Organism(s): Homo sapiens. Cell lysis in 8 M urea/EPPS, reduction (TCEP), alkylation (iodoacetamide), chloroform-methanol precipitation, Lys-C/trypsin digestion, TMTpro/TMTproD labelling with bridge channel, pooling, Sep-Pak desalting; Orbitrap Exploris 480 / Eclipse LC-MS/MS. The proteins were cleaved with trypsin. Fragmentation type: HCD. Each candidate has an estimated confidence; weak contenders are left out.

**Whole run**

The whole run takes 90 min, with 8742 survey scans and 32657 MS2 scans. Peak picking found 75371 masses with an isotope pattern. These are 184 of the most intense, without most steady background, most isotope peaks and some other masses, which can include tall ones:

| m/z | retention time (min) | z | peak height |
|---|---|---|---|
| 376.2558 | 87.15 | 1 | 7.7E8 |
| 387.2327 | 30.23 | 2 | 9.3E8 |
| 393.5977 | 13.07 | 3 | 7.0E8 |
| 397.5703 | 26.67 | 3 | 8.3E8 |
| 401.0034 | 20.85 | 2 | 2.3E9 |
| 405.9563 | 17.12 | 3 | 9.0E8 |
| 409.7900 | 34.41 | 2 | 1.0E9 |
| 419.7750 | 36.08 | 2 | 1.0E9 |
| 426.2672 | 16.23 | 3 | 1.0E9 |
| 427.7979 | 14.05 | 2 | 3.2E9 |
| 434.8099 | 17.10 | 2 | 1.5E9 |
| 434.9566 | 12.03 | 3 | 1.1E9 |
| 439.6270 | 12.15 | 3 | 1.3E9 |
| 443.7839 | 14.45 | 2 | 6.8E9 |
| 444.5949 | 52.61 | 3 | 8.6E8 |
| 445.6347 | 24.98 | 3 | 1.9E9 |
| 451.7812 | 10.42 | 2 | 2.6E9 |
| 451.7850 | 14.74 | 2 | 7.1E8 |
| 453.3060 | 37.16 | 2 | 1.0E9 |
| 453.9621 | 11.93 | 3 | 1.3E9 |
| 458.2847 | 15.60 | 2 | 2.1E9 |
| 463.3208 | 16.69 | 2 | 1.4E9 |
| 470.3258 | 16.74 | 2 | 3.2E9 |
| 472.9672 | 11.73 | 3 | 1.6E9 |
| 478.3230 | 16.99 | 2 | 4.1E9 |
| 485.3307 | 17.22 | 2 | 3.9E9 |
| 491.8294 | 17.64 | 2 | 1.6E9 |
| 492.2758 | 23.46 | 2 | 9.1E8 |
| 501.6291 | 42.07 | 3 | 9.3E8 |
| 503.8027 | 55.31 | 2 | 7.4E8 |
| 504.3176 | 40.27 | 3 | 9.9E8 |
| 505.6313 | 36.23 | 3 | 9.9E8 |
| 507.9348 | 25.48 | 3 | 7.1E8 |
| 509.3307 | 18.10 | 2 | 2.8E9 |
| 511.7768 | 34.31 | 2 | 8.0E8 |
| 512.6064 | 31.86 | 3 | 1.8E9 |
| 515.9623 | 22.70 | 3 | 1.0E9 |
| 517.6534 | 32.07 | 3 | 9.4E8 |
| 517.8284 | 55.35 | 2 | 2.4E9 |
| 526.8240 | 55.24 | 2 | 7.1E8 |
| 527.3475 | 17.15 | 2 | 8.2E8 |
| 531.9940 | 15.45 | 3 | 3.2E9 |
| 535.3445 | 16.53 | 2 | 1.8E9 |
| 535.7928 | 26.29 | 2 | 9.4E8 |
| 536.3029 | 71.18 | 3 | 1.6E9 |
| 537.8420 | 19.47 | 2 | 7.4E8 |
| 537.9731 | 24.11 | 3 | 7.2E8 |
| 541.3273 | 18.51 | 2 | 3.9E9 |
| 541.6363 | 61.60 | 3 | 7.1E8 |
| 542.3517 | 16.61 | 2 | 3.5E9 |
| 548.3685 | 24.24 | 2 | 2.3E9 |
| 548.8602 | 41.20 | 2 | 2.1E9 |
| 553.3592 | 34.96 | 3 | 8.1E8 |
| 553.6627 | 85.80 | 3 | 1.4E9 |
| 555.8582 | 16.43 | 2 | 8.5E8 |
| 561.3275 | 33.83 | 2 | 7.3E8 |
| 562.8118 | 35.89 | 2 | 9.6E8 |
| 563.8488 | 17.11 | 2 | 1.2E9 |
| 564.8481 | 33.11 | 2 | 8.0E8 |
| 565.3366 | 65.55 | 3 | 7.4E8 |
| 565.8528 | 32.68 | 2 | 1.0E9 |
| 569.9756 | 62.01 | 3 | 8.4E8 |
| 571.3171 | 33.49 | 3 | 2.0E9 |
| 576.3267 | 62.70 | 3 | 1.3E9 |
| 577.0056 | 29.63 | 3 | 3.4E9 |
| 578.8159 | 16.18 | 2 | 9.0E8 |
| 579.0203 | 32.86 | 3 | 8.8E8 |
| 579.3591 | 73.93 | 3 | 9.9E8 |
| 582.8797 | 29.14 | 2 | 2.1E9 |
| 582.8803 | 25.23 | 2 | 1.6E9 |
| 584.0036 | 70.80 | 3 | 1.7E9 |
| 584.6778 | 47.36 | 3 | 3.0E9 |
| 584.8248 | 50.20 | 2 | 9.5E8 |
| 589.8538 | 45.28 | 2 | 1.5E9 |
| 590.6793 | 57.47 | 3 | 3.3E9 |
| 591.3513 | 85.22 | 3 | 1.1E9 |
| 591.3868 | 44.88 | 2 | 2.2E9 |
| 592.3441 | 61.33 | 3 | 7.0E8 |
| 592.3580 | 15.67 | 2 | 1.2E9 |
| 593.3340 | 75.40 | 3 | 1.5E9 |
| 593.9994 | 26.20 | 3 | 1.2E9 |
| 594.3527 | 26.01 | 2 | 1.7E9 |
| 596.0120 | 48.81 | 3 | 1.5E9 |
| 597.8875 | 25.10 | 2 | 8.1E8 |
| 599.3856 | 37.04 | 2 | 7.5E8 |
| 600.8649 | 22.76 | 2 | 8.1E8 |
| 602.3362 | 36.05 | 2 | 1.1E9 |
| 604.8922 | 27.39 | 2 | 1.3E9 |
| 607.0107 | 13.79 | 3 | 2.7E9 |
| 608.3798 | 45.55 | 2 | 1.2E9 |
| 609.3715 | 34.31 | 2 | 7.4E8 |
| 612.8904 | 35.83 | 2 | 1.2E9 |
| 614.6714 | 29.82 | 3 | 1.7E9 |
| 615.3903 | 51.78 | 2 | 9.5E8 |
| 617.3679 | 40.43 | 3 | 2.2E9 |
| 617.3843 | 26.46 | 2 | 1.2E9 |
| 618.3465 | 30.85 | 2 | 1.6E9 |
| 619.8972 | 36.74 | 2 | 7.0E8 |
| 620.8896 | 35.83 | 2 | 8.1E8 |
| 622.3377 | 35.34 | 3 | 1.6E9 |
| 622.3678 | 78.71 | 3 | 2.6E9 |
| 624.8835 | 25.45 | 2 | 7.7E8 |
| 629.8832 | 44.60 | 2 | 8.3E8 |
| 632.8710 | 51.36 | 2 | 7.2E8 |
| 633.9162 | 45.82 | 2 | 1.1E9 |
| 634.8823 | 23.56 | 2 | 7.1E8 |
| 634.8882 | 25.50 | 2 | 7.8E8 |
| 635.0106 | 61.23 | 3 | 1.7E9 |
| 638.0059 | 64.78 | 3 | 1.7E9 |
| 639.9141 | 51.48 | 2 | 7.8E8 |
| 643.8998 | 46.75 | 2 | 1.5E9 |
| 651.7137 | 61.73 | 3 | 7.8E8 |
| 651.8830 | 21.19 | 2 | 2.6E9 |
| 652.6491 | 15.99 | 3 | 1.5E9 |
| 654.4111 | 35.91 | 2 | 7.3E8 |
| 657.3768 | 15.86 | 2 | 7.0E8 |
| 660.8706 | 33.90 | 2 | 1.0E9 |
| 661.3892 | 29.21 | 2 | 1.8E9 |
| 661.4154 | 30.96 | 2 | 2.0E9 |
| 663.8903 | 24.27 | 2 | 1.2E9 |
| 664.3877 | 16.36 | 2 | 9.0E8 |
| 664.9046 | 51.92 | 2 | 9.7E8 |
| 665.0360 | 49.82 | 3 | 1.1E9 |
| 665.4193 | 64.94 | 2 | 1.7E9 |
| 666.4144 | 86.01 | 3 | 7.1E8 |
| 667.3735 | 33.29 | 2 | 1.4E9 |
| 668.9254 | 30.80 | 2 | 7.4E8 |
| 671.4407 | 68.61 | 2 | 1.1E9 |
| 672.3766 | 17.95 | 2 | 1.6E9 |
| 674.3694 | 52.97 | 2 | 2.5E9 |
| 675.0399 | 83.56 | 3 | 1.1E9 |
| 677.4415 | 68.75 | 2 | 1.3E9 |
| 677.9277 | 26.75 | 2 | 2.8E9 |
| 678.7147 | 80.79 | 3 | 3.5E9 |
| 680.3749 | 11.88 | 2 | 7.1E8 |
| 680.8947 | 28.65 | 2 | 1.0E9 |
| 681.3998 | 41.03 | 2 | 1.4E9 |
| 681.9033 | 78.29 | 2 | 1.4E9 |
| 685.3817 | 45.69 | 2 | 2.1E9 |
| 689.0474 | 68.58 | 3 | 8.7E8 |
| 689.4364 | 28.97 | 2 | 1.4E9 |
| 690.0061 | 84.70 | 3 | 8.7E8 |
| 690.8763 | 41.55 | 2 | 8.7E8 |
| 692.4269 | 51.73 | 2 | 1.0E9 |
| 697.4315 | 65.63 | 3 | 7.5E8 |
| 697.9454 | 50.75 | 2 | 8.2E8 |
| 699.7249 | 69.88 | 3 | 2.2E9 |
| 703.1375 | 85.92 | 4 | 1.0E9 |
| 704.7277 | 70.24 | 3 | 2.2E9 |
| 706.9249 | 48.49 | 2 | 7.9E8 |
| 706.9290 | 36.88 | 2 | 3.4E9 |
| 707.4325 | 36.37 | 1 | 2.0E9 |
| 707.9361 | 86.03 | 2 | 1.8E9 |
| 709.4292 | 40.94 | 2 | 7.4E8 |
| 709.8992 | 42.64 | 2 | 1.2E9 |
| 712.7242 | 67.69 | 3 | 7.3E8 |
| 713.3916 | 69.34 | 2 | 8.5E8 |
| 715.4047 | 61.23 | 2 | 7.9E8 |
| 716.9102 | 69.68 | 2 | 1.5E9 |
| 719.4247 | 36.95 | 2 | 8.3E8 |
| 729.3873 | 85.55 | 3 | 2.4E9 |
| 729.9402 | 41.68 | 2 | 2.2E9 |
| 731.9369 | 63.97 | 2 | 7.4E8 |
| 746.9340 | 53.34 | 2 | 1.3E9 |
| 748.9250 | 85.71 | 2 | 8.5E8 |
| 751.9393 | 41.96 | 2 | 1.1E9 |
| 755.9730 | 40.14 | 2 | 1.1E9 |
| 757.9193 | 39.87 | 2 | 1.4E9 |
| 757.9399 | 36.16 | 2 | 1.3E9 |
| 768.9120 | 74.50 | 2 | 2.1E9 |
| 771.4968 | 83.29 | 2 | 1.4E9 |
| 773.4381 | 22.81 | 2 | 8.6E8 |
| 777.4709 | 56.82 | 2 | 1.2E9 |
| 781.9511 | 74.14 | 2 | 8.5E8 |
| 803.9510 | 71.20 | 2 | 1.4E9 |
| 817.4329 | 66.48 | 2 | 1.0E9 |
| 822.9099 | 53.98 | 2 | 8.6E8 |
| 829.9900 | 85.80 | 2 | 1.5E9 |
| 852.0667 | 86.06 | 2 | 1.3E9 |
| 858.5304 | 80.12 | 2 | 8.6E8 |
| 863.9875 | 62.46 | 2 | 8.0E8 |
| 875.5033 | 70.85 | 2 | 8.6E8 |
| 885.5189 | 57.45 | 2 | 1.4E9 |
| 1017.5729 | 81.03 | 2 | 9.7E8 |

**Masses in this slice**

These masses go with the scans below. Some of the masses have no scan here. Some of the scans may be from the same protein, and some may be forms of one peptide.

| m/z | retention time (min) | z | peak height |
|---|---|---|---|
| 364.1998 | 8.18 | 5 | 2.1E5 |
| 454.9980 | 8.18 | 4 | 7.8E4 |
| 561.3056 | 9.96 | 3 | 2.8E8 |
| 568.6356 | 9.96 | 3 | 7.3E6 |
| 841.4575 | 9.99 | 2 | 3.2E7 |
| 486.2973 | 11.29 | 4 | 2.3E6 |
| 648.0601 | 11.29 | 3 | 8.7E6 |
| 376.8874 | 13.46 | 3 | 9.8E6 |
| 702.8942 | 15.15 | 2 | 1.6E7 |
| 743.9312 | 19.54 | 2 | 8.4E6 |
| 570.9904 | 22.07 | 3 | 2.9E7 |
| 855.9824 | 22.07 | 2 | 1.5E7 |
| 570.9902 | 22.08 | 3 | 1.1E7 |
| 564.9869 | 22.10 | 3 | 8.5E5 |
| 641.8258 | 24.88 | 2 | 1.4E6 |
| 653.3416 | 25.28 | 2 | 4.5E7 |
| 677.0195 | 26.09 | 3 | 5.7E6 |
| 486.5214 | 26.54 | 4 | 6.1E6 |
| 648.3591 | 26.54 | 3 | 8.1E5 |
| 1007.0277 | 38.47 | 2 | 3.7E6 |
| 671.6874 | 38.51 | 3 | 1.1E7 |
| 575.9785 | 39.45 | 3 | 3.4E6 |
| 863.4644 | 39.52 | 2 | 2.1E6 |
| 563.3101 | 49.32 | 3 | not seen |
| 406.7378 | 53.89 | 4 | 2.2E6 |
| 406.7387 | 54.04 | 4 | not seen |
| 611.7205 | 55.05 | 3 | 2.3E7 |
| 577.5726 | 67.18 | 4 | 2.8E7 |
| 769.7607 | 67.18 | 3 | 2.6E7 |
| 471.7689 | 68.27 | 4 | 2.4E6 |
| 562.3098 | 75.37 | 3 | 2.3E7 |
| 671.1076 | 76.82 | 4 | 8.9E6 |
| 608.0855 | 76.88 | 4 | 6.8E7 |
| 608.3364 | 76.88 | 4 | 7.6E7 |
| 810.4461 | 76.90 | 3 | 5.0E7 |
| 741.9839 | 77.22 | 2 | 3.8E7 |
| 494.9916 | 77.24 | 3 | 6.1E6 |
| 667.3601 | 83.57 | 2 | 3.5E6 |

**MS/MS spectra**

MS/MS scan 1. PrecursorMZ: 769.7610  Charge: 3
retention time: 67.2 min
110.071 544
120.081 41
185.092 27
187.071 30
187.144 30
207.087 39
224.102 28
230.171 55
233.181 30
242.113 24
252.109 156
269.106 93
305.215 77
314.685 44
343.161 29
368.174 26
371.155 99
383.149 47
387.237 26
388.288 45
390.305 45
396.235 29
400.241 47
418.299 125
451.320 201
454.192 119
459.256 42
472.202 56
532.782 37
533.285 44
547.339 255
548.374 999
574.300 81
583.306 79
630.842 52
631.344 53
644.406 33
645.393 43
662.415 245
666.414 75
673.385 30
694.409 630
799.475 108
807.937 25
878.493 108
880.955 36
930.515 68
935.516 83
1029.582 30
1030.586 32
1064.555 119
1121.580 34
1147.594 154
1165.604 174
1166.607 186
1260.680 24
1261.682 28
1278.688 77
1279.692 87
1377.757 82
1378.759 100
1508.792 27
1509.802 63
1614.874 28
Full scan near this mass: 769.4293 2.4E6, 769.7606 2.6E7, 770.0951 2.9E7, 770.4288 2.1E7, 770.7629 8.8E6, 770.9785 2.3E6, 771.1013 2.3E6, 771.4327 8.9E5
Likeliest peptide: [TMTpro]-LEFPSGETIVMHNPK[TMTpro]
Certainty: secure, 99%
Source protein: SEC23-interacting protein (SEC23IP, Q9Y6Y8)
Fragment matches:
451.320 y1
548.374 y2
662.415 y3
799.475 y4
400.241 y4^2
930.515 y5
1029.582 y6
418.299 b1
547.339 b2
694.409 b3
878.493 b5
935.516 b6
1064.555 b7
1165.604 b8
1278.688 b9
1377.757 b10
1508.792 b11
644.406 y3-18
645.393 y3-17
1147.594 b8-18
1260.680 b9-18
390.305 a1
666.414 a3
185.092 int PS
187.071 int GE
224.102 int PSG-18
242.113 int PSG
252.109 int HN
269.106 int MH
368.174 int VMH
371.155 int PSGE
383.149 int MHN
472.202 int PSGET
110.071 H immonium
120.081 F immonium
305.215 intact tag
1030.586 y6 13C
1166.607 b8 13C
1261.682 b9-18 13C
1279.692 b9 13C
1378.759 b10 13C

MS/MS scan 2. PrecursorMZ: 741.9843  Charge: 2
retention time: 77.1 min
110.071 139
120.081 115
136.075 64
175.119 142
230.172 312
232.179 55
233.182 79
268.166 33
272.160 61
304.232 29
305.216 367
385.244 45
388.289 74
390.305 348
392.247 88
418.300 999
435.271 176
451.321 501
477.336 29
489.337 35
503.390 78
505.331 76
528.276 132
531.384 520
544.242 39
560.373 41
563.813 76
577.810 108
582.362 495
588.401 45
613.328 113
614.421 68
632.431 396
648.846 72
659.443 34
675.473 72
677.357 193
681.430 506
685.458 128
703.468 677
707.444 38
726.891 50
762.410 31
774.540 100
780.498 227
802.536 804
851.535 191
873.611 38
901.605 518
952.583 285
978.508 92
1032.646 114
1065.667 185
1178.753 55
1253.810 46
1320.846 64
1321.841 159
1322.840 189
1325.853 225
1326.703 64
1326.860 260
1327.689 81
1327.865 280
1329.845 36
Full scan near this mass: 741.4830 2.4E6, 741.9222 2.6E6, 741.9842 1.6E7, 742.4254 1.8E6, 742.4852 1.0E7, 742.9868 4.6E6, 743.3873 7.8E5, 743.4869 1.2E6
Likeliest peptide: [TMTpro]-LITAVVMK[TMTpro]
Certainty: secure, 99%
Source protein: Protein transport protein Sec31A (SEC31A, O94979)
Fragment matches:
451.321 y1
582.362 y2
681.430 y3
780.498 y4
851.535 y5
952.583 y6
1065.667 y7
418.300 b1
531.384 b2
632.431 b3
703.468 b4
802.536 b5
901.605 b6
1032.646 b7
614.421 b3-18
685.458 b4-18
390.305 a1
503.390 a2
675.473 a4
774.540 a5
873.611 a6
272.160 int TAV
385.244 int ITAV
305.216 intact tag

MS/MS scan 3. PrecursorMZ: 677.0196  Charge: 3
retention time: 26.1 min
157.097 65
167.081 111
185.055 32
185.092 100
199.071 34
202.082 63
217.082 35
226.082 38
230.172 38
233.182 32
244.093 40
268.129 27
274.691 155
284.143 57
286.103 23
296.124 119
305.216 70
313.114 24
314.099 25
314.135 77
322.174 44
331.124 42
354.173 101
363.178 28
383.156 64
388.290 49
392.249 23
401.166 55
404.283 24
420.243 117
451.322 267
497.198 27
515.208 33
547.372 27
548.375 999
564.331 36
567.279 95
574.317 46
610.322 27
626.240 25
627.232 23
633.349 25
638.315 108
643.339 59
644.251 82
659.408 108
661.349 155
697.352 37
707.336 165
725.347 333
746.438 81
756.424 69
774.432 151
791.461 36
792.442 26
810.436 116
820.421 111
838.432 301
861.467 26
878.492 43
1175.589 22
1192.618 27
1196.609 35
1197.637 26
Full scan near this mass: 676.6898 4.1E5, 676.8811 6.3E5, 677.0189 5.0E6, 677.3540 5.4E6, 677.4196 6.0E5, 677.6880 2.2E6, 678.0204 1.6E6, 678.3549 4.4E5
Likeliest peptide: [TMTpro]-DM[Oxidation]ASLPSESNEPK[TMTpro]
Certainty: secure, 99%
Source protein: SEC23-interacting protein (SEC23IP, Q9Y6Y8)
Fragment matches:
451.322 y1
548.375 y2
274.691 y2^2
791.461 y4
878.492 y5
420.243 b1
567.279 b2
638.315 b3
725.347 b4
838.432 b5
659.408 y3-18
774.432 y4-17
861.467 y5-17
574.317 b3-64
661.349 b4-64
707.336 b4-18
820.421 b5-18
392.249 a1
610.322 a3
697.352 a4
810.436 a5
157.097 int PS-28
167.081 int PS-18
185.092 int PS
199.071 int SE-18
202.082 int SN
217.082 int SE
226.082 int NE-18
244.093 int NE
296.124 int PSE-18
313.114 int ESN-18
314.135 int PSE
331.124 int ESN
401.166 int PSES
515.208 int PSESN
644.251 int PSESNE
305.216 intact tag

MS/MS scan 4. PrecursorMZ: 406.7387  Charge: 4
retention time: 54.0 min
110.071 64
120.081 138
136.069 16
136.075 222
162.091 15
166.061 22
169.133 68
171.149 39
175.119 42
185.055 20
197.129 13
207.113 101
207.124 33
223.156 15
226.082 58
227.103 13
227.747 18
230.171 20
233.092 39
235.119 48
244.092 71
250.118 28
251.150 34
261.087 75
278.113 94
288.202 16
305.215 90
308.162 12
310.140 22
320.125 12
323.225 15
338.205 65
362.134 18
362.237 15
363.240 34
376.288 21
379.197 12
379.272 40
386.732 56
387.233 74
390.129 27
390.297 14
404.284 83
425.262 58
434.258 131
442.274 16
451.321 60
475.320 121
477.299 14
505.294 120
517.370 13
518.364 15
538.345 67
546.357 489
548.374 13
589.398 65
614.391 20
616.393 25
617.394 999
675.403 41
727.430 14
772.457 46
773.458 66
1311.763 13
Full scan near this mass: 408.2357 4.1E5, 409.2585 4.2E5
Likeliest peptide: [TMTpro]-EALSFPHLHLR
Certainty: secure, 99%
Source protein: Histone-lysine N-methyltransferase 2A (KMT2A, Q03164)
Fragment matches:
175.119 y1
288.202 y2
425.262 y3
538.345 y4
675.403 y5
338.205 y5^2
772.457 y6
386.732 y6^2
434.258 b1
505.294 b2
477.299 a2
110.071 H immonium
120.081 F immonium
305.215 intact tag

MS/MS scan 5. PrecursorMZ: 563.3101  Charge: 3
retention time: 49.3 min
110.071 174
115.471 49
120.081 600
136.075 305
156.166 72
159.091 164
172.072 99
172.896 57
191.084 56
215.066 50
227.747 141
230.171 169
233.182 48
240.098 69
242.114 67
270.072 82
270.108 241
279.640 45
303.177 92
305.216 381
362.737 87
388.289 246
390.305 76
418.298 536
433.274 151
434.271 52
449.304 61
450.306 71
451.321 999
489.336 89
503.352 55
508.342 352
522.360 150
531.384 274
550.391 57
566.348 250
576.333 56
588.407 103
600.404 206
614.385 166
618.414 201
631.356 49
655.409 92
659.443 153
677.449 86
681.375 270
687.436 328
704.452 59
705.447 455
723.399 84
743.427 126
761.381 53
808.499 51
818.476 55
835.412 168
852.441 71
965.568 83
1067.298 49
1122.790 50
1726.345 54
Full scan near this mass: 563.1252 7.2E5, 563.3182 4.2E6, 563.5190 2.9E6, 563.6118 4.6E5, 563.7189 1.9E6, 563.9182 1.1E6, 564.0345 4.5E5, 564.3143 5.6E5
Likeliest peptide: [TMTpro]-ILSSMGNDDK[TMTpro]
Certainty: secure, 99%
Source protein: Histone-lysine N-methyltransferase 2A (KMT2A, Q03164)
Fragment matches:
451.321 y1
566.348 y2
681.375 y3
852.441 y5
418.298 b1
531.384 b2
618.414 b3
705.447 b4
835.412 y5-17
600.404 b3-18
687.436 b4-18
818.476 b5-18
390.305 a1
677.449 a4
172.072 int GN
305.216 intact tag

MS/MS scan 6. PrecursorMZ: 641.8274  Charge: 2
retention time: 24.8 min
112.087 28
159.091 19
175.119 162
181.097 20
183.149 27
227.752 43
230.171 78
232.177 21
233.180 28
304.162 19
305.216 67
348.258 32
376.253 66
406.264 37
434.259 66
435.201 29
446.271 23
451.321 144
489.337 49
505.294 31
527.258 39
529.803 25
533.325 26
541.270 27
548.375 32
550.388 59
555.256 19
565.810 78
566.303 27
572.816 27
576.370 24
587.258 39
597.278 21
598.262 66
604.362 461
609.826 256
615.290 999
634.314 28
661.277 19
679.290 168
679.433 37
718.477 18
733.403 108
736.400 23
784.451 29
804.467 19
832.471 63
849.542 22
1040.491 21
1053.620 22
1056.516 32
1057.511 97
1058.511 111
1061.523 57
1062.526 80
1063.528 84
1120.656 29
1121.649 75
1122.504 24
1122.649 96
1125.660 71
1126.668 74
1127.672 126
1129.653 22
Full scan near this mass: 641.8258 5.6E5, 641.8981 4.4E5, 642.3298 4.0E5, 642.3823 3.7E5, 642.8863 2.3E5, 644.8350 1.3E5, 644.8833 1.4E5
Likeliest peptide: [TMTpro]-ALDPM[Oxidation]MER
Certainty: probable, 90%
Other candidates: [TMTpro]-ALDPMM[Oxidation]ER (outside chance, 5%)
Localization is not certain.
Source protein: Serine/threonine-protein kinase 3 (STK3, Q13188)
Fragment matches for the first candidate:
175.119 y1
304.162 y2
435.201 y3
679.290 y5
376.253 b1
489.337 b2
604.362 b3
615.290 y5-64
661.277 y5-18
784.451 b5-64
348.258 a1
576.370 a3
609.826 parent-64^2
112.087 R-17 immonium
305.216 intact tag

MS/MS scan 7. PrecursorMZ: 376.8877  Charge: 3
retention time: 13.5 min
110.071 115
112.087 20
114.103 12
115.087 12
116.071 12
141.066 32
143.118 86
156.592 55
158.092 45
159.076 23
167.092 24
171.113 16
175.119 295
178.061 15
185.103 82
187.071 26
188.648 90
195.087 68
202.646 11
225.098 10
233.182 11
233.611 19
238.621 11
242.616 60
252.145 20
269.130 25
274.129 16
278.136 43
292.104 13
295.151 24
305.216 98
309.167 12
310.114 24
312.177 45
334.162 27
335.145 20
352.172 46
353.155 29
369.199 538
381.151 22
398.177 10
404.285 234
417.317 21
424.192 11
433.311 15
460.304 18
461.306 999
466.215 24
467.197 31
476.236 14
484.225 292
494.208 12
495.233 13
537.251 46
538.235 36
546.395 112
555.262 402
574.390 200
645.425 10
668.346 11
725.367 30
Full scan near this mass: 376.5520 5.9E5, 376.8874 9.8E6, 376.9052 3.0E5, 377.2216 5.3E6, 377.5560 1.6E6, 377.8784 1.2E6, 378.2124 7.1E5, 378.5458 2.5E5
Likeliest peptide: [TMTpro]-VGIADGHR
Certainty: secure, 99%
Source protein: ATP-dependent 6-phosphofructokinase, platelet type (PFKP, Q01813)
Fragment matches:
175.119 y1
312.177 y2
156.592 y2^2
369.199 y3
185.103 y3^2
484.225 y4
242.616 y4^2
555.262 y5
278.136 y5^2
668.346 y6
725.367 y7
404.285 b1
461.306 b2
574.390 b3
645.425 b4
158.092 y1-17
295.151 y2-17
352.172 y3-17
466.215 y4-18
467.197 y4-17
233.611 y4-18^2
537.251 y5-18
538.235 y5-17
269.130 y5-18^2
433.311 a2
546.395 a3
143.118 int GI-28
159.076 int AD-28
167.092 int GH-28
171.113 int GI
187.071 int AD
195.087 int GH
310.114 int DGH
381.151 int ADGH
110.071 H immonium
112.087 R-17 immonium
305.216 intact tag

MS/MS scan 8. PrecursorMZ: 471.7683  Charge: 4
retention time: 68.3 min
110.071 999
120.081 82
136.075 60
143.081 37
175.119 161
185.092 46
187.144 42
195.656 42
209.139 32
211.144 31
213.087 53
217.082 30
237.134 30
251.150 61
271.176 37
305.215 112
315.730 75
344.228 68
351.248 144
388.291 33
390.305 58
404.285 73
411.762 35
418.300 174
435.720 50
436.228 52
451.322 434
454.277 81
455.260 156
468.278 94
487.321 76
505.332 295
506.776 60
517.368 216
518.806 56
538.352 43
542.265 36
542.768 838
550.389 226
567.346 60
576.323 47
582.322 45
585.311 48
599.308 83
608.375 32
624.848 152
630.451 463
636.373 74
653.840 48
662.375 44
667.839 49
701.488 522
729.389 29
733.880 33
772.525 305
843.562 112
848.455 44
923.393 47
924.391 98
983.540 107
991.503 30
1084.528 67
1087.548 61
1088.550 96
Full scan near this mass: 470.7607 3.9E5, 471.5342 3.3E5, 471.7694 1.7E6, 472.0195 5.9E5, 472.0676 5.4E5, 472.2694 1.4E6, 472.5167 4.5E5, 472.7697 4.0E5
Likeliest peptide: unidentified

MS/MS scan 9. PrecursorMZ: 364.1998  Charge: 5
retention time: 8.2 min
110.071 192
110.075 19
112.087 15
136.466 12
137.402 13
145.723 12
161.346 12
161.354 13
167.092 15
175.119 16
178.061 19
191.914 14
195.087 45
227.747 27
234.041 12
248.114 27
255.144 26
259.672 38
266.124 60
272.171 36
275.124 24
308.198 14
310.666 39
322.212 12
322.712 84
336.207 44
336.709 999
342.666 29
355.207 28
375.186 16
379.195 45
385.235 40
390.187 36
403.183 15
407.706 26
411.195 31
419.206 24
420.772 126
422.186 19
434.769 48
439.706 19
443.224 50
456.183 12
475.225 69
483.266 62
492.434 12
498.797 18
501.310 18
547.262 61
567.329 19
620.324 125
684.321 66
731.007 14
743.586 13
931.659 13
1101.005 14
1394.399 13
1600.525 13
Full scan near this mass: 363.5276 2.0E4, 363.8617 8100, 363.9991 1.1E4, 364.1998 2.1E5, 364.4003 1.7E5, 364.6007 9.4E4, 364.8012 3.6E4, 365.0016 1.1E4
Likeliest peptide: [TMTpro]-GRPGPVAGHHQM[Oxidation]PR
Certainty: secure, 99%
Source protein: Protein transport protein Sec31A (SEC31A, O94979)
Fragment matches:
175.119 y1
272.171 y2
419.206 y3
547.262 y4
684.321 y5
342.666 y5^2
411.195 y6^2
439.706 y7^2
475.225 y8^2
259.672 b2^2
308.198 b3^2
336.709 b4^2
385.235 b5^2
434.769 b6^2
498.797 b8^2
567.329 b9^2
255.144 y2-17
355.207 y3-64
483.266 y4-64
620.324 y5-64
310.666 y5-64^2
379.195 y6-64^2
407.706 y7-64^2
443.224 y8-64^2
501.310 b2-17
167.092 int GH-28
195.087 int GH
266.124 int HQ
275.124 int HH
403.183 int HHQ
110.071 H immonium
112.087 R-17 immonium

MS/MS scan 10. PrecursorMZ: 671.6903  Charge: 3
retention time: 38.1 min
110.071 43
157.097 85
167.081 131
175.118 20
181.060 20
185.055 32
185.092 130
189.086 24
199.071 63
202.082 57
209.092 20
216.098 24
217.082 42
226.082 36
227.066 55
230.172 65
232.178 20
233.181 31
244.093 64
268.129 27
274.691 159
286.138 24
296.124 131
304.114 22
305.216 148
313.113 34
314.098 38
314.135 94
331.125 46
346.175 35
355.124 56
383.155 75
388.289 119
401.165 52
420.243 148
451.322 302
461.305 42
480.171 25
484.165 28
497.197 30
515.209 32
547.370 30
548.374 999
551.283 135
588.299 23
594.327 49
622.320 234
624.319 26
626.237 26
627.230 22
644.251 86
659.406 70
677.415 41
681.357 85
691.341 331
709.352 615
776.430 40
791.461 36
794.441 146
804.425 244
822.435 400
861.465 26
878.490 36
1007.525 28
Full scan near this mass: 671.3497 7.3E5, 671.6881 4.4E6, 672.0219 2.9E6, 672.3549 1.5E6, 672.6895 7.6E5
Compared with scan 3, the neutral mass is about 15.99 Da lighter. The peaks in common include that scan's b1, y1, y2, y2^2, y4 and y5. Shifted by that mass: that scan's b2 to 551.283, b3 to 622.320, b4 to 709.352, b5 to 822.435.
Likeliest peptide: [TMTpro]-DMASLPSESNEPK[TMTpro]
Certainty: secure, 99%
Source protein: SEC23-interacting protein (SEC23IP, Q9Y6Y8)
Fragment matches:
451.322 y1
548.374 y2
274.691 y2^2
677.415 y3
791.461 y4
878.490 y5
1007.525 y6
420.243 b1
551.283 b2
622.320 b3
709.352 b4
822.435 b5
659.406 y3-18
861.465 y5-17
691.341 b4-18
804.425 b5-18
594.327 a3
681.357 a4
794.441 a5
157.097 int PS-28
167.081 int PS-18
185.092 int PS
189.086 int SE-28
199.071 int SE-18
202.082 int SN
216.098 int NE-28
217.082 int SE
226.082 int NE-18
244.093 int NE
296.124 int PSE-18
304.114 int SES
313.113 int ESN-18
314.135 int PSE
331.125 int ESN
401.165 int PSES
515.209 int PSESN
644.251 int PSESNE
305.216 intact tag

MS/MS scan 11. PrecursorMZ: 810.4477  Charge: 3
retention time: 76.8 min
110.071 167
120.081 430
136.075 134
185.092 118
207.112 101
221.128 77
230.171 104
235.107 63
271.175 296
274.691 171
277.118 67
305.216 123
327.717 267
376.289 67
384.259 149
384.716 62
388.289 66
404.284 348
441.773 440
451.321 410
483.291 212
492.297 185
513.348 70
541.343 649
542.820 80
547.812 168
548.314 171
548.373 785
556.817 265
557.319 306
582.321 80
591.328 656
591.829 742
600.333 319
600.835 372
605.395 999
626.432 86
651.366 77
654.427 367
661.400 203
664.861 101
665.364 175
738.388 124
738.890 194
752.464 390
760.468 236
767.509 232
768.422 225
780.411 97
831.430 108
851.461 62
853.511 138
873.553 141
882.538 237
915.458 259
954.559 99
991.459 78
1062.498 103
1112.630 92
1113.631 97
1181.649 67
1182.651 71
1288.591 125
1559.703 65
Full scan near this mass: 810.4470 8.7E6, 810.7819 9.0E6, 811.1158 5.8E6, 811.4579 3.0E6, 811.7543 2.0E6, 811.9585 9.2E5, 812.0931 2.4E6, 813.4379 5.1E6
Likeliest peptide: [TMTpro]-VHILDTESFETTFGPK[TMTpro]
Certainty: secure, 99%
Source protein: Nucleolar GTP-binding protein 2 (GNL2, Q13823)
Fragment matches:
451.321 y1
548.373 y2
274.691 y2^2
605.395 y3
752.464 y4
853.511 y5
954.559 y6
404.284 b1
541.343 b2
271.175 b2^2
654.427 b3
327.717 b3^2
767.509 b4
384.259 b4^2
882.538 b5
441.773 b5^2
492.297 b6^2
1112.630 b7
556.817 b7^2
600.333 b8^2
738.388 b10^2
483.291 b6-18^2
547.812 b7-18^2
1181.649 b8-18
591.328 b8-18^2
664.861 b9-18^2
376.289 a1
513.348 a2
626.432 a3
207.112 int SF-28
235.107 int SF
277.118 int FE
110.071 H immonium
120.081 F immonium
305.216 intact tag
548.314 b7-18^2 13C
557.319 b7^2 13C
591.829 b8-18^2 13C
600.835 b8^2 13C
738.890 b10^2 13C
1113.631 b7 13C
1182.651 b8-18 13C

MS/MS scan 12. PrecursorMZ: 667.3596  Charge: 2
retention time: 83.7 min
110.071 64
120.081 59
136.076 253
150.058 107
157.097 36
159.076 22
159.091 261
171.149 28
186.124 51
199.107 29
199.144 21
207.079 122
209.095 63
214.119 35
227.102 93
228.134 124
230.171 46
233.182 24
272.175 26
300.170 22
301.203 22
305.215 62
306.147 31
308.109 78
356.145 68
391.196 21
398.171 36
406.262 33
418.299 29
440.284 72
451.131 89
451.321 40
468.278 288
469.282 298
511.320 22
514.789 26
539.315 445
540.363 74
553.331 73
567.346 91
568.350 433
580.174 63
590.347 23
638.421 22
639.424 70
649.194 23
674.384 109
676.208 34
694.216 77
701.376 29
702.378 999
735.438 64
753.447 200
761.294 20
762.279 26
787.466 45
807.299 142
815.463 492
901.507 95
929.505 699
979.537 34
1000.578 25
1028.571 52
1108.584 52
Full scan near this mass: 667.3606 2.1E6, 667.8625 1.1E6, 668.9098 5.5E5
Likeliest peptide: [TMTpro]-YAYLNVVGM
Certainty: secure, 99%
Source protein: ATP-dependent 6-phosphofructokinase, platelet type (PFKP, Q01813)
Fragment matches:
150.058 y1
207.079 y2
306.147 y3
468.278 b1
539.315 b2
702.378 b3
815.463 b4
929.505 b5
1028.571 b6
440.284 a1
511.320 a2
674.384 a3
787.466 a4
901.507 a5
1000.578 a6
157.097 int VG
171.149 int VV-28
186.124 int NV-28
199.144 int VV
214.119 int NV
228.134 int LN
391.196 int YLN
136.076 Y immonium
305.215 intact tag

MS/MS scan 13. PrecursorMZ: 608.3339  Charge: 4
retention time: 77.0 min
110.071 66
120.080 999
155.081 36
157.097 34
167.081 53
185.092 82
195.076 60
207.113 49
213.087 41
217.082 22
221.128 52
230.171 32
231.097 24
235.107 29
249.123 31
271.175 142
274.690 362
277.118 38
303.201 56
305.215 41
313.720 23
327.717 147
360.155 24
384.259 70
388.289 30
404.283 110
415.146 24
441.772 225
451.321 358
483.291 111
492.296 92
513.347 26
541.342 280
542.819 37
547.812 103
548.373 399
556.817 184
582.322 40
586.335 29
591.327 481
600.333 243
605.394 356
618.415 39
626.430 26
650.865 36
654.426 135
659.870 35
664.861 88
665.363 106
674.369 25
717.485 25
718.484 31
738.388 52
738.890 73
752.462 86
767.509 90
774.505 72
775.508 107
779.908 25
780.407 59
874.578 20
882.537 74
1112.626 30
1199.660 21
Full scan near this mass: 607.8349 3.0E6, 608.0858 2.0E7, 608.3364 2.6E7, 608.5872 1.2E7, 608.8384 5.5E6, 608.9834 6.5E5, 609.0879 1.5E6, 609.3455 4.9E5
Likeliest peptide: [TMTpro]-VHILDTESFETTFGPK[TMTpro] picked at isotope +1
Certainty: secure, 99%
Source protein: Nucleolar GTP-binding protein 2 (GNL2, Q13823)
Fragment matches:
451.321 y1
548.373 y2
274.690 y2^2
605.394 y3
303.201 y3^2
752.462 y4
404.283 b1
541.342 b2
271.175 b2^2
654.426 b3
327.717 b3^2
767.509 b4
384.259 b4^2
882.537 b5
441.772 b5^2
492.296 b6^2
1112.626 b7
556.817 b7^2
1199.660 b8
600.333 b8^2
738.388 b10^2
483.291 b6-18^2
547.812 b7-18^2
591.327 b8-18^2
664.861 b9-18^2
779.908 b11-18^2
513.347 a2
626.430 a3
155.081 int GP
207.113 int SF-28
213.087 int TE-18
217.082 int DT
221.128 int TF-28
231.097 int TE
235.107 int SF
249.123 int TF
277.118 int FE
110.071 H immonium
120.080 F immonium
305.215 intact tag
665.363 b9-18^2 13C
738.890 b10^2 13C
780.407 b11-18^2 13C

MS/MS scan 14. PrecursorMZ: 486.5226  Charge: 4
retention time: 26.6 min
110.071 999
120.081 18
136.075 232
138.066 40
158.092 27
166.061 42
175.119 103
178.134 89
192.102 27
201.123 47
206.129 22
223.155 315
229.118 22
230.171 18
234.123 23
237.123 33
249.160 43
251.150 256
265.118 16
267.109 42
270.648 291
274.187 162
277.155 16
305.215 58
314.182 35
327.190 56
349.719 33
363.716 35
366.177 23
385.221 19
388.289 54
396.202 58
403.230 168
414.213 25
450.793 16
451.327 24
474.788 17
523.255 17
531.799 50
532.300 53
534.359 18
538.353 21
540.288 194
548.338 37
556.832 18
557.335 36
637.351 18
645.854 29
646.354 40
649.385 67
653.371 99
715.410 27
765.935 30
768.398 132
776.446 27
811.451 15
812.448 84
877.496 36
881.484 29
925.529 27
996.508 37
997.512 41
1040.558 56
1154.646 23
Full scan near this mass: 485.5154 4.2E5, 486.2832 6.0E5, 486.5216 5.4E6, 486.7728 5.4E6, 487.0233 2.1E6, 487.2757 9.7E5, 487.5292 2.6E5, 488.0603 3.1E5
Likeliest peptide: HLYTK[TMTpro]DIDIHEVR
Certainty: secure, 99%
Source protein: Heterogeneous nuclear ribonucleoprotein U (HNRNPU, Q00839)
Fragment matches:
175.119 y1
274.187 y2
403.230 y3
540.288 y4
270.648 y4^2
653.371 y5
327.190 y5^2
768.398 y6
881.484 y7
996.508 y8
251.150 b2
414.213 b3
531.799 b6^2
645.854 b8^2
158.092 y1-17
385.221 y3-18
396.202 b3-18
223.155 a2
201.123 int DI-28
229.118 int DI
237.123 int YT-28
249.160 int LY-28
265.118 int YT
267.109 int HE
277.155 int LY
366.177 int DIH
534.359 int TK[TMTpro]
548.338 int K[TMTpro]D
649.385 int TK[TMTpro]D
776.446 int K[TMTpro]DID
812.448 int YTK[TMTpro]D
110.071 H immonium
136.075 Y immonium
305.215 intact tag
532.300 b6^2 13C
646.354 b8^2 13C
997.512 y8 13C

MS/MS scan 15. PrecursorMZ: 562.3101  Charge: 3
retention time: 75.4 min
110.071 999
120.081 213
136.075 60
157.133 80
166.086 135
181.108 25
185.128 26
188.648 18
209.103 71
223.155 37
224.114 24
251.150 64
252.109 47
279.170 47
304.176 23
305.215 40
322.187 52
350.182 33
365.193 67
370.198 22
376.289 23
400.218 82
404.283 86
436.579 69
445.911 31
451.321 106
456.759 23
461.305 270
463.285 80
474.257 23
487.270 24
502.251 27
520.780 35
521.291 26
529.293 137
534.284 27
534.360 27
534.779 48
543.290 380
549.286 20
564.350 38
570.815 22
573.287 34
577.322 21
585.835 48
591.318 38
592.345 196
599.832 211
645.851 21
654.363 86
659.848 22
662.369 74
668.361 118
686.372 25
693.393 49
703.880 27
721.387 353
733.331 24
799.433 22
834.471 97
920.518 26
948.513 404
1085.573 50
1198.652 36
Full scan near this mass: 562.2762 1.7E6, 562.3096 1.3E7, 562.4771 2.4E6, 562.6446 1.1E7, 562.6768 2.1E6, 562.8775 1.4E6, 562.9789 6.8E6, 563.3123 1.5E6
Likeliest peptide: [TMTpro]-VGMEINHLHALF
Certainty: secure, 99%
Source protein: SEC23-interacting protein (SEC23IP, Q9Y6Y8)
Fragment matches:
166.086 y1
279.170 y2
487.270 y4
404.283 b1
461.305 b2
592.345 b3
721.387 b4
834.471 b5
948.513 b6
1085.573 b7
543.290 b7^2
1198.652 b8
599.832 b8^2
668.361 b9^2
703.880 b10^2
474.257 y8-17^2
534.284 b7-18^2
534.779 b7-17^2
591.318 b8-17^2
659.848 b9-17^2
376.289 a1
564.350 a3
693.393 a4
920.518 a6
157.133 int AL-28
181.108 int HA-28
185.128 int AL
209.103 int HA
223.155 int HL-28
224.114 int NH-28
251.150 int HL
252.109 int NH
322.187 int LHA
365.193 int INH
502.251 int NHLH
110.071 H immonium
120.081 F immonium
305.215 intact tag

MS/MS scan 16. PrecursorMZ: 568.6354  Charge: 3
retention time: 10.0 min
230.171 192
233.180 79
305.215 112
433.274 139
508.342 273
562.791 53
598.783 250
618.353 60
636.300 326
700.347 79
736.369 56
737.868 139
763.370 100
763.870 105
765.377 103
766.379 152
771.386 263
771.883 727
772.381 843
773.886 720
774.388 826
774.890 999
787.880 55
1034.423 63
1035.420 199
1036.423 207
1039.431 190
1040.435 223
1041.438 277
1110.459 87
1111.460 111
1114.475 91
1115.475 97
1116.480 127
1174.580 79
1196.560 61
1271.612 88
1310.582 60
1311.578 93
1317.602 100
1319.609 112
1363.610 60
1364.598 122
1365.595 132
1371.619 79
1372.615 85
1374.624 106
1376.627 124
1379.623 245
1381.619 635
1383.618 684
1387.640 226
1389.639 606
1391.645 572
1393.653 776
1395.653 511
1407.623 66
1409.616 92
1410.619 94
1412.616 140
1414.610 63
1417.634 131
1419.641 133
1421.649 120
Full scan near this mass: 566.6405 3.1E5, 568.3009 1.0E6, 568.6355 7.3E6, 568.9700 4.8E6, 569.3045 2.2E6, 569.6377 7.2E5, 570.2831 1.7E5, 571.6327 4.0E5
Likeliest peptide: unassigned

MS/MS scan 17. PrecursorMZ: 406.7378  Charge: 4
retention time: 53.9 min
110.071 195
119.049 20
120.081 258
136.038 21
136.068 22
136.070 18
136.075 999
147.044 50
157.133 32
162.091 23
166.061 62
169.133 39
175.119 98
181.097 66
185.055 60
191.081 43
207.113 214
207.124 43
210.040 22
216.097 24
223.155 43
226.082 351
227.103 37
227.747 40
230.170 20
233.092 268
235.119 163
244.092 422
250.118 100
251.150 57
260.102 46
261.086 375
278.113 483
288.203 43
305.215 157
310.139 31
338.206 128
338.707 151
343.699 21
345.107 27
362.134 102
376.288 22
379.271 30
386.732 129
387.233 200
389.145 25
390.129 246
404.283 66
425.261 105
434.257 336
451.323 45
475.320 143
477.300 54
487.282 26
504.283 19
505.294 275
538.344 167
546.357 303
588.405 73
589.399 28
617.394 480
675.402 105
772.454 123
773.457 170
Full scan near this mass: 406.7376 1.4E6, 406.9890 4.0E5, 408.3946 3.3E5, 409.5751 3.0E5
Same precursor as scan 4 and at about the same time. Recurring here: scan 4's y1, y2, y3, y4, y5, y5^2, y6 and y6^2.
Likeliest peptide: [TMTpro]-EALSFPHLHLR
Certainty: secure, 99%
Source protein: Histone-lysine N-methyltransferase 2A (KMT2A, Q03164)
Fragment matches:
175.119 y1
288.203 y2
425.261 y3
538.344 y4
675.402 y5
338.206 y5^2
772.454 y6
386.732 y6^2
434.257 b1
505.294 b2
487.282 b2-18
477.300 a2
110.071 H immonium
120.081 F immonium
305.215 intact tag

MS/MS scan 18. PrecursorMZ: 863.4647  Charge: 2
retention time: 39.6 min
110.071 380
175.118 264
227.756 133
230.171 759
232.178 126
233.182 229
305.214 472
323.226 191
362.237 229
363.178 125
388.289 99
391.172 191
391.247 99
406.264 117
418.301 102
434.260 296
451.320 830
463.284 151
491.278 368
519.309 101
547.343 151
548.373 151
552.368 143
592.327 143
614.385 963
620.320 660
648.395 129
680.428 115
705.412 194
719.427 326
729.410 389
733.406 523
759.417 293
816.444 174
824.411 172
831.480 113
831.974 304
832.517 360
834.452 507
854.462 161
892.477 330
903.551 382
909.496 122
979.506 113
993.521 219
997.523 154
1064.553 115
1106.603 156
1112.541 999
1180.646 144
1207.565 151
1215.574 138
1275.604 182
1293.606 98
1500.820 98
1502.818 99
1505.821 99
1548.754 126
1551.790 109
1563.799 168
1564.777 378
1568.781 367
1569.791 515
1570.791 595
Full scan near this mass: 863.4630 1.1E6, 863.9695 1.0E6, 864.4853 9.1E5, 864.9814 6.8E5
Likeliest peptide: [TMTpro]-GEELTYDYK[TMTpro]
Certainty: secure, 99%
Source protein: Histone-lysine N-methyltransferase 2A (KMT2A, Q03164) (or a close relative)
Fragment matches:
451.320 y1
614.385 y2
729.410 y3
892.477 y4
993.521 y5
1106.603 y6
362.237 b1
491.278 b2
620.320 b3
733.406 b4
834.452 b5
997.523 b6
1112.541 b7
1275.604 b8
816.444 b5-18
979.506 b6-18
463.284 a2
592.327 a3
705.412 a4
854.462 parent-18^2
305.214 intact tag

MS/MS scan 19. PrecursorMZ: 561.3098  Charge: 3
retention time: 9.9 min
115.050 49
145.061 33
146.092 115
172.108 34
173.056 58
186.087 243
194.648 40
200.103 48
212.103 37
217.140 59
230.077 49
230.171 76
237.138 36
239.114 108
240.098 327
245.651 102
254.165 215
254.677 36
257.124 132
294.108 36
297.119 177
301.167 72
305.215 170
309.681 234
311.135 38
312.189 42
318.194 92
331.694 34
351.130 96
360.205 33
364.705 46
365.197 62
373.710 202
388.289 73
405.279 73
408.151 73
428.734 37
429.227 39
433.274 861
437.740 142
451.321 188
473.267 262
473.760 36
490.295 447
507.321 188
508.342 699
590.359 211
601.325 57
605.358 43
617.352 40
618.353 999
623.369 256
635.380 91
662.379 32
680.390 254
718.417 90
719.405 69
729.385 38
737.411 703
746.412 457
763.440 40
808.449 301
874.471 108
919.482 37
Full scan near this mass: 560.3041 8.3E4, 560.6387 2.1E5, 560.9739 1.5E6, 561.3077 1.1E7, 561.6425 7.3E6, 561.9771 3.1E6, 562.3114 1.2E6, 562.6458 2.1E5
Likeliest peptide: [TMTpro]-QGQQQAGGDGK[TMTpro]
Certainty: secure, 99%
Source protein: a variant or close relative of Heterogeneous nuclear ribonucleoprotein U (HNRNPU, Q00839)
Fragment matches:
451.321 y1
508.342 y2
254.677 y2^2
623.369 y3
312.189 y3^2
680.390 y4
737.411 y5
808.449 y6
433.274 b1
490.295 b2
618.353 b3
746.412 b4
874.471 b5
605.358 y3-18
662.379 y4-18
331.694 y4-18^2
719.405 y5-18
360.205 y5-18^2
919.482 y7-17
473.267 b2-17
601.325 b3-17
729.385 b4-17
405.279 a1
590.359 a3
718.417 a4
115.050 int GG
145.061 int GD-28
172.108 int QA-28
173.056 int GD
186.087 int GQ
200.103 int QA
230.077 int GGD
257.124 int QQ
305.215 intact tag

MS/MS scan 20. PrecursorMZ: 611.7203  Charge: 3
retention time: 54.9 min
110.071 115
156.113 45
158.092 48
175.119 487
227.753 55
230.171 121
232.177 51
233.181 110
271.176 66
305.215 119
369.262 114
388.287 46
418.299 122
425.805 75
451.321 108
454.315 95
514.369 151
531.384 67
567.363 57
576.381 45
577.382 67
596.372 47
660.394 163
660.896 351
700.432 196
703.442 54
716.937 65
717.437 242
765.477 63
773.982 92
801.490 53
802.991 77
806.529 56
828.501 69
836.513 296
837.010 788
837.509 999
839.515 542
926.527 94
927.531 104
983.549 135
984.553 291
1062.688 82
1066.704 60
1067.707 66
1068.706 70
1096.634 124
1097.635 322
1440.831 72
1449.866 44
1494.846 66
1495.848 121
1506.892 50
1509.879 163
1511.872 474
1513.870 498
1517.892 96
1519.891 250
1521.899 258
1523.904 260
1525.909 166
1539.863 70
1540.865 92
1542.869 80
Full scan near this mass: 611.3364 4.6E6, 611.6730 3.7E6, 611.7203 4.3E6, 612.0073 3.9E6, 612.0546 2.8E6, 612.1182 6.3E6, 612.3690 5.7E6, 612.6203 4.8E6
Likeliest peptide: [TMTpro]-K[TMTpro]LGPEGELLIR
Certainty: secure, 99%
Source protein: Neutral amino acid transporter B(0) (SLC1A5, Q15758)
Fragment matches:
175.119 y1
514.369 y4
700.432 y6
926.527 y8
983.549 y9
1096.634 y10
369.262 b1^2
425.805 b2^2
454.315 b3^2
567.363 b5^2
660.394 b7^2
716.937 b8^2
158.092 y1-17
271.176 y2-17
305.215 intact tag
927.531 y8 13C

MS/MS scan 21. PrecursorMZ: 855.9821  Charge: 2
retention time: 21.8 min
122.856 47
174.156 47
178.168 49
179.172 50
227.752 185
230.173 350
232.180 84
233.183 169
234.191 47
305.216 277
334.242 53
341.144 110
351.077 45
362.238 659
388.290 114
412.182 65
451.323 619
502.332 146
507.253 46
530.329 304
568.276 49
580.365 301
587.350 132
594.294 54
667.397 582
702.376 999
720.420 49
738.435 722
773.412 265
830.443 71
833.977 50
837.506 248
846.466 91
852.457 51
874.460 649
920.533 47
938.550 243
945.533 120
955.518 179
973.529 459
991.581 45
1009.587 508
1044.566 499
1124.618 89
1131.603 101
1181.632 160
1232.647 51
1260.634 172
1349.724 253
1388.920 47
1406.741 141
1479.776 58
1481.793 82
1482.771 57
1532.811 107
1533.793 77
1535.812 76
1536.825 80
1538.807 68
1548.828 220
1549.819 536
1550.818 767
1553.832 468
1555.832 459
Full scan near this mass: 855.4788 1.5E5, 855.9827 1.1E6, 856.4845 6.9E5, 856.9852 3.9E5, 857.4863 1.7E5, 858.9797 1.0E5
Likeliest peptide: [TMTpro]-GPAGDATVASEK[TMTpro]
Certainty: secure, 99%
Source protein: Neutral amino acid transporter B(0) (SLC1A5, Q15758)
Fragment matches:
451.323 y1
580.365 y2
667.397 y3
738.435 y4
837.506 y5
938.550 y6
1009.587 y7
1124.618 y8
1181.632 y9
1349.724 y11
362.238 b1
530.329 b3
587.350 b4
702.376 b5
773.412 b6
874.460 b7
973.529 b8
1044.566 b9
1131.603 b10
1260.634 b11
720.420 y4-18
920.533 y6-18
991.581 y7-18
955.518 b8-18
334.242 a1
502.332 a3
846.466 a7
945.533 a8
1232.647 a11
341.144 int PAGD
412.182 int PAGDA
305.216 intact tag

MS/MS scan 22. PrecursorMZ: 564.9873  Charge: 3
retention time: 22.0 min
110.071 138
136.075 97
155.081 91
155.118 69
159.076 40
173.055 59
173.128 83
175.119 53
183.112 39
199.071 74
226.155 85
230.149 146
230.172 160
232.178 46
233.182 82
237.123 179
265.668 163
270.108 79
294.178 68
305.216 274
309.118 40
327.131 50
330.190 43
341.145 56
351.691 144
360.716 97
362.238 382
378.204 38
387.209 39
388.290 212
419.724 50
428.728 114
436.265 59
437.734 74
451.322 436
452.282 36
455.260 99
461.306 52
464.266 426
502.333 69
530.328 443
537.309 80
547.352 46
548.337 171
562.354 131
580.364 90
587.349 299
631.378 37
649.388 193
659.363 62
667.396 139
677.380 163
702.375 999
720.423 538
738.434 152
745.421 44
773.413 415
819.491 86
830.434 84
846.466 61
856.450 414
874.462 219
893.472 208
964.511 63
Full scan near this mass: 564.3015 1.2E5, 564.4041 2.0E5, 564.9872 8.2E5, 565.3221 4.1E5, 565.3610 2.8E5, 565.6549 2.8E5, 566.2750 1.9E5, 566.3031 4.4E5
Likeliest peptide: no confident match

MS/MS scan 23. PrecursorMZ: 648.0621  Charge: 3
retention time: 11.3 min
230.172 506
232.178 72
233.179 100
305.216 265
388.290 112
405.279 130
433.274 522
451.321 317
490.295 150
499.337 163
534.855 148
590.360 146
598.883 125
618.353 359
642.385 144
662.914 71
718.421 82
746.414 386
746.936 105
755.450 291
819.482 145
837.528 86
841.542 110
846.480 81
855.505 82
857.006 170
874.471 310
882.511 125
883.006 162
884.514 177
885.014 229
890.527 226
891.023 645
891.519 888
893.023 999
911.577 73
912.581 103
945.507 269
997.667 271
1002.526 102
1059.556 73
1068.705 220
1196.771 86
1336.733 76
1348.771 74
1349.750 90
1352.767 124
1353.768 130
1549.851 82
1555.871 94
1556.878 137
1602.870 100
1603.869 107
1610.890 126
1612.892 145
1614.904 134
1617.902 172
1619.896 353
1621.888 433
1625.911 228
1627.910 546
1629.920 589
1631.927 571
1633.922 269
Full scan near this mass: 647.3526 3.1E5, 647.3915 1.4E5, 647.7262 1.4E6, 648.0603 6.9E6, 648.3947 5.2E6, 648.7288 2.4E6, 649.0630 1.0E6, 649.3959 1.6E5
Likeliest peptide: [TMTpro]-QGQQQAGGK[TMTpro]K[TMTpro]
Certainty: secure, 99%
Source protein: Heterogeneous nuclear ribonucleoprotein U (HNRNPU, Q00839)
Fragment matches:
451.321 y1
997.667 y4
499.337 y4^2
1068.705 y5
534.855 y5^2
1196.771 y6
598.883 y6^2
662.914 y7^2
755.450 y9^2
433.274 b1
490.295 b2
618.353 b3
746.414 b4
874.471 b5
945.507 b6
1002.526 b7
1059.556 b8
746.936 y9-17^2
405.279 a1
590.360 a3
718.421 a4
846.480 a5
642.385 parent-17^3
305.216 intact tag

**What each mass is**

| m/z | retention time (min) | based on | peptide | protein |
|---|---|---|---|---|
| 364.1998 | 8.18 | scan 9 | [TMTpro]-GRPGPVAGHHQM[Oxidation]PR | SEC31A |
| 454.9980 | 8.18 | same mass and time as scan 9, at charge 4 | [TMTpro]-GRPGPVAGHHQM[Oxidation]PR | SEC31A |
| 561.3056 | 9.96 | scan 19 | [TMTpro]-QGQQQAGGDGK[TMTpro] | a variant or close relative of HNRNPU |
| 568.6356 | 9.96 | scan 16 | unknown | - |
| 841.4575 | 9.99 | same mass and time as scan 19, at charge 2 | [TMTpro]-QGQQQAGGDGK[TMTpro] | a variant or close relative of HNRNPU |
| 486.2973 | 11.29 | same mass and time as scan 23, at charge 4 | [TMTpro]-QGQQQAGGK[TMTpro]K[TMTpro] | HNRNPU |
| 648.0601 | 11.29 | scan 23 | [TMTpro]-QGQQQAGGK[TMTpro]K[TMTpro] | HNRNPU |
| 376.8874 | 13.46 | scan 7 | [TMTpro]-VGIADGHR | PFKP |
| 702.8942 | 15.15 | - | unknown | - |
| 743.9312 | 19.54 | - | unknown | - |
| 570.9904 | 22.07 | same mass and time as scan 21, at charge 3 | [TMTpro]-GPAGDATVASEK[TMTpro] | SLC1A5 |
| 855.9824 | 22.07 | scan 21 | [TMTpro]-GPAGDATVASEK[TMTpro] | SLC1A5 |
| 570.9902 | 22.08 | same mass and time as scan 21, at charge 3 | [TMTpro]-GPAGDATVASEK[TMTpro] | SLC1A5 |
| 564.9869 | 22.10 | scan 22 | unknown | - |
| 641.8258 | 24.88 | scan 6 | [TMTpro]-ALDPM[Oxidation]MER (site uncertain) | STK3 |
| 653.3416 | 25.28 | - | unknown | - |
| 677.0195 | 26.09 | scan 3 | [TMTpro]-DM[Oxidation]ASLPSESNEPK[TMTpro] | SEC23IP |
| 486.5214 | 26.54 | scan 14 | HLYTK[TMTpro]DIDIHEVR | HNRNPU |
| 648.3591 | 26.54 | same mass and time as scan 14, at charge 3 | HLYTK[TMTpro]DIDIHEVR | HNRNPU |
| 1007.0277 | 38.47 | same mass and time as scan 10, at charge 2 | [TMTpro]-DMASLPSESNEPK[TMTpro] | SEC23IP |
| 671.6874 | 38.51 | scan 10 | [TMTpro]-DMASLPSESNEPK[TMTpro] | SEC23IP |
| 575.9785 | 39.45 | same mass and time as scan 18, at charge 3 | [TMTpro]-GEELTYDYK[TMTpro] | KMT2A (or a close relative) |
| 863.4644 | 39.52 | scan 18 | [TMTpro]-GEELTYDYK[TMTpro] | KMT2A (or a close relative) |
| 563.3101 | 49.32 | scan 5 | [TMTpro]-ILSSMGNDDK[TMTpro] | KMT2A |
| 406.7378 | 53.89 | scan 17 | [TMTpro]-EALSFPHLHLR | KMT2A |
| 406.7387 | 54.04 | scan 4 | [TMTpro]-EALSFPHLHLR | KMT2A |
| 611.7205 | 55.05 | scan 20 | [TMTpro]-K[TMTpro]LGPEGELLIR | SLC1A5 |
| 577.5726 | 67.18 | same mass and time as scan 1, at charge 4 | [TMTpro]-LEFPSGETIVMHNPK[TMTpro] | SEC23IP |
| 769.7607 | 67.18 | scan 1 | [TMTpro]-LEFPSGETIVMHNPK[TMTpro] | SEC23IP |
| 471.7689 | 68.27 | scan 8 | unknown | - |
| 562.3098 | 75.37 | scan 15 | [TMTpro]-VGMEINHLHALF | SEC23IP |
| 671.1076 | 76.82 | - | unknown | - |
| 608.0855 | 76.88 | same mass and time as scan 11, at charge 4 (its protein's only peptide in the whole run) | [TMTpro]-VHILDTESFETTFGPK[TMTpro] | GNL2 (rests on one peptide) |
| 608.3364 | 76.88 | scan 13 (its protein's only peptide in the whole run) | [TMTpro]-VHILDTESFETTFGPK[TMTpro] picked at isotope +1 | GNL2 (rests on one peptide) |
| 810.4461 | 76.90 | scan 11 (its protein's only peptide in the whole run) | [TMTpro]-VHILDTESFETTFGPK[TMTpro] | GNL2 (rests on one peptide) |
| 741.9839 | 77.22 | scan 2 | [TMTpro]-LITAVVMK[TMTpro] | SEC31A |
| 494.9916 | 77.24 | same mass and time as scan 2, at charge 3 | [TMTpro]-LITAVVMK[TMTpro] | SEC31A |
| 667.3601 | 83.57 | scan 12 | [TMTpro]-YAYLNVVGM | PFKP |

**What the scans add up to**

- Scans 1, 3, 10 and 15: 3 peptides of SEC23-interacting protein (SEC23IP, Q9Y6Y8). These scans cover residues 383-397, 555-566 and 734-746 of its 1000 residues.
- Scans 2 and 9: 2 peptides of Protein transport protein Sec31A (SEC31A, O94979). These scans cover residues 628-635 and 812-825 of its 1220 residues.
- Scans 4, 5, 17 and 18: 3 peptides of Histone-lysine N-methyltransferase 2A (KMT2A, Q03164). These scans cover residues 1104-1113, 2363-2373 and 3937-3945 of its 3969 residues. 1 of the peptides could also come from a close relative.
- Scans 7 and 12: 2 peptides of ATP-dependent 6-phosphofructokinase, platelet type (PFKP, Q01813). These scans cover residues 162-170 and 435-442 of its 784 residues.
- Scans 14, 19 and 23: 3 peptides of Heterogeneous nuclear ribonucleoprotein U (HNRNPU, Q00839) or of its close relatives.
- Scans 20 and 21: 2 peptides of Neutral amino acid transporter B(0) (SLC1A5, Q15758). These scans cover residues 247-257 and 526-537 of its 541 residues.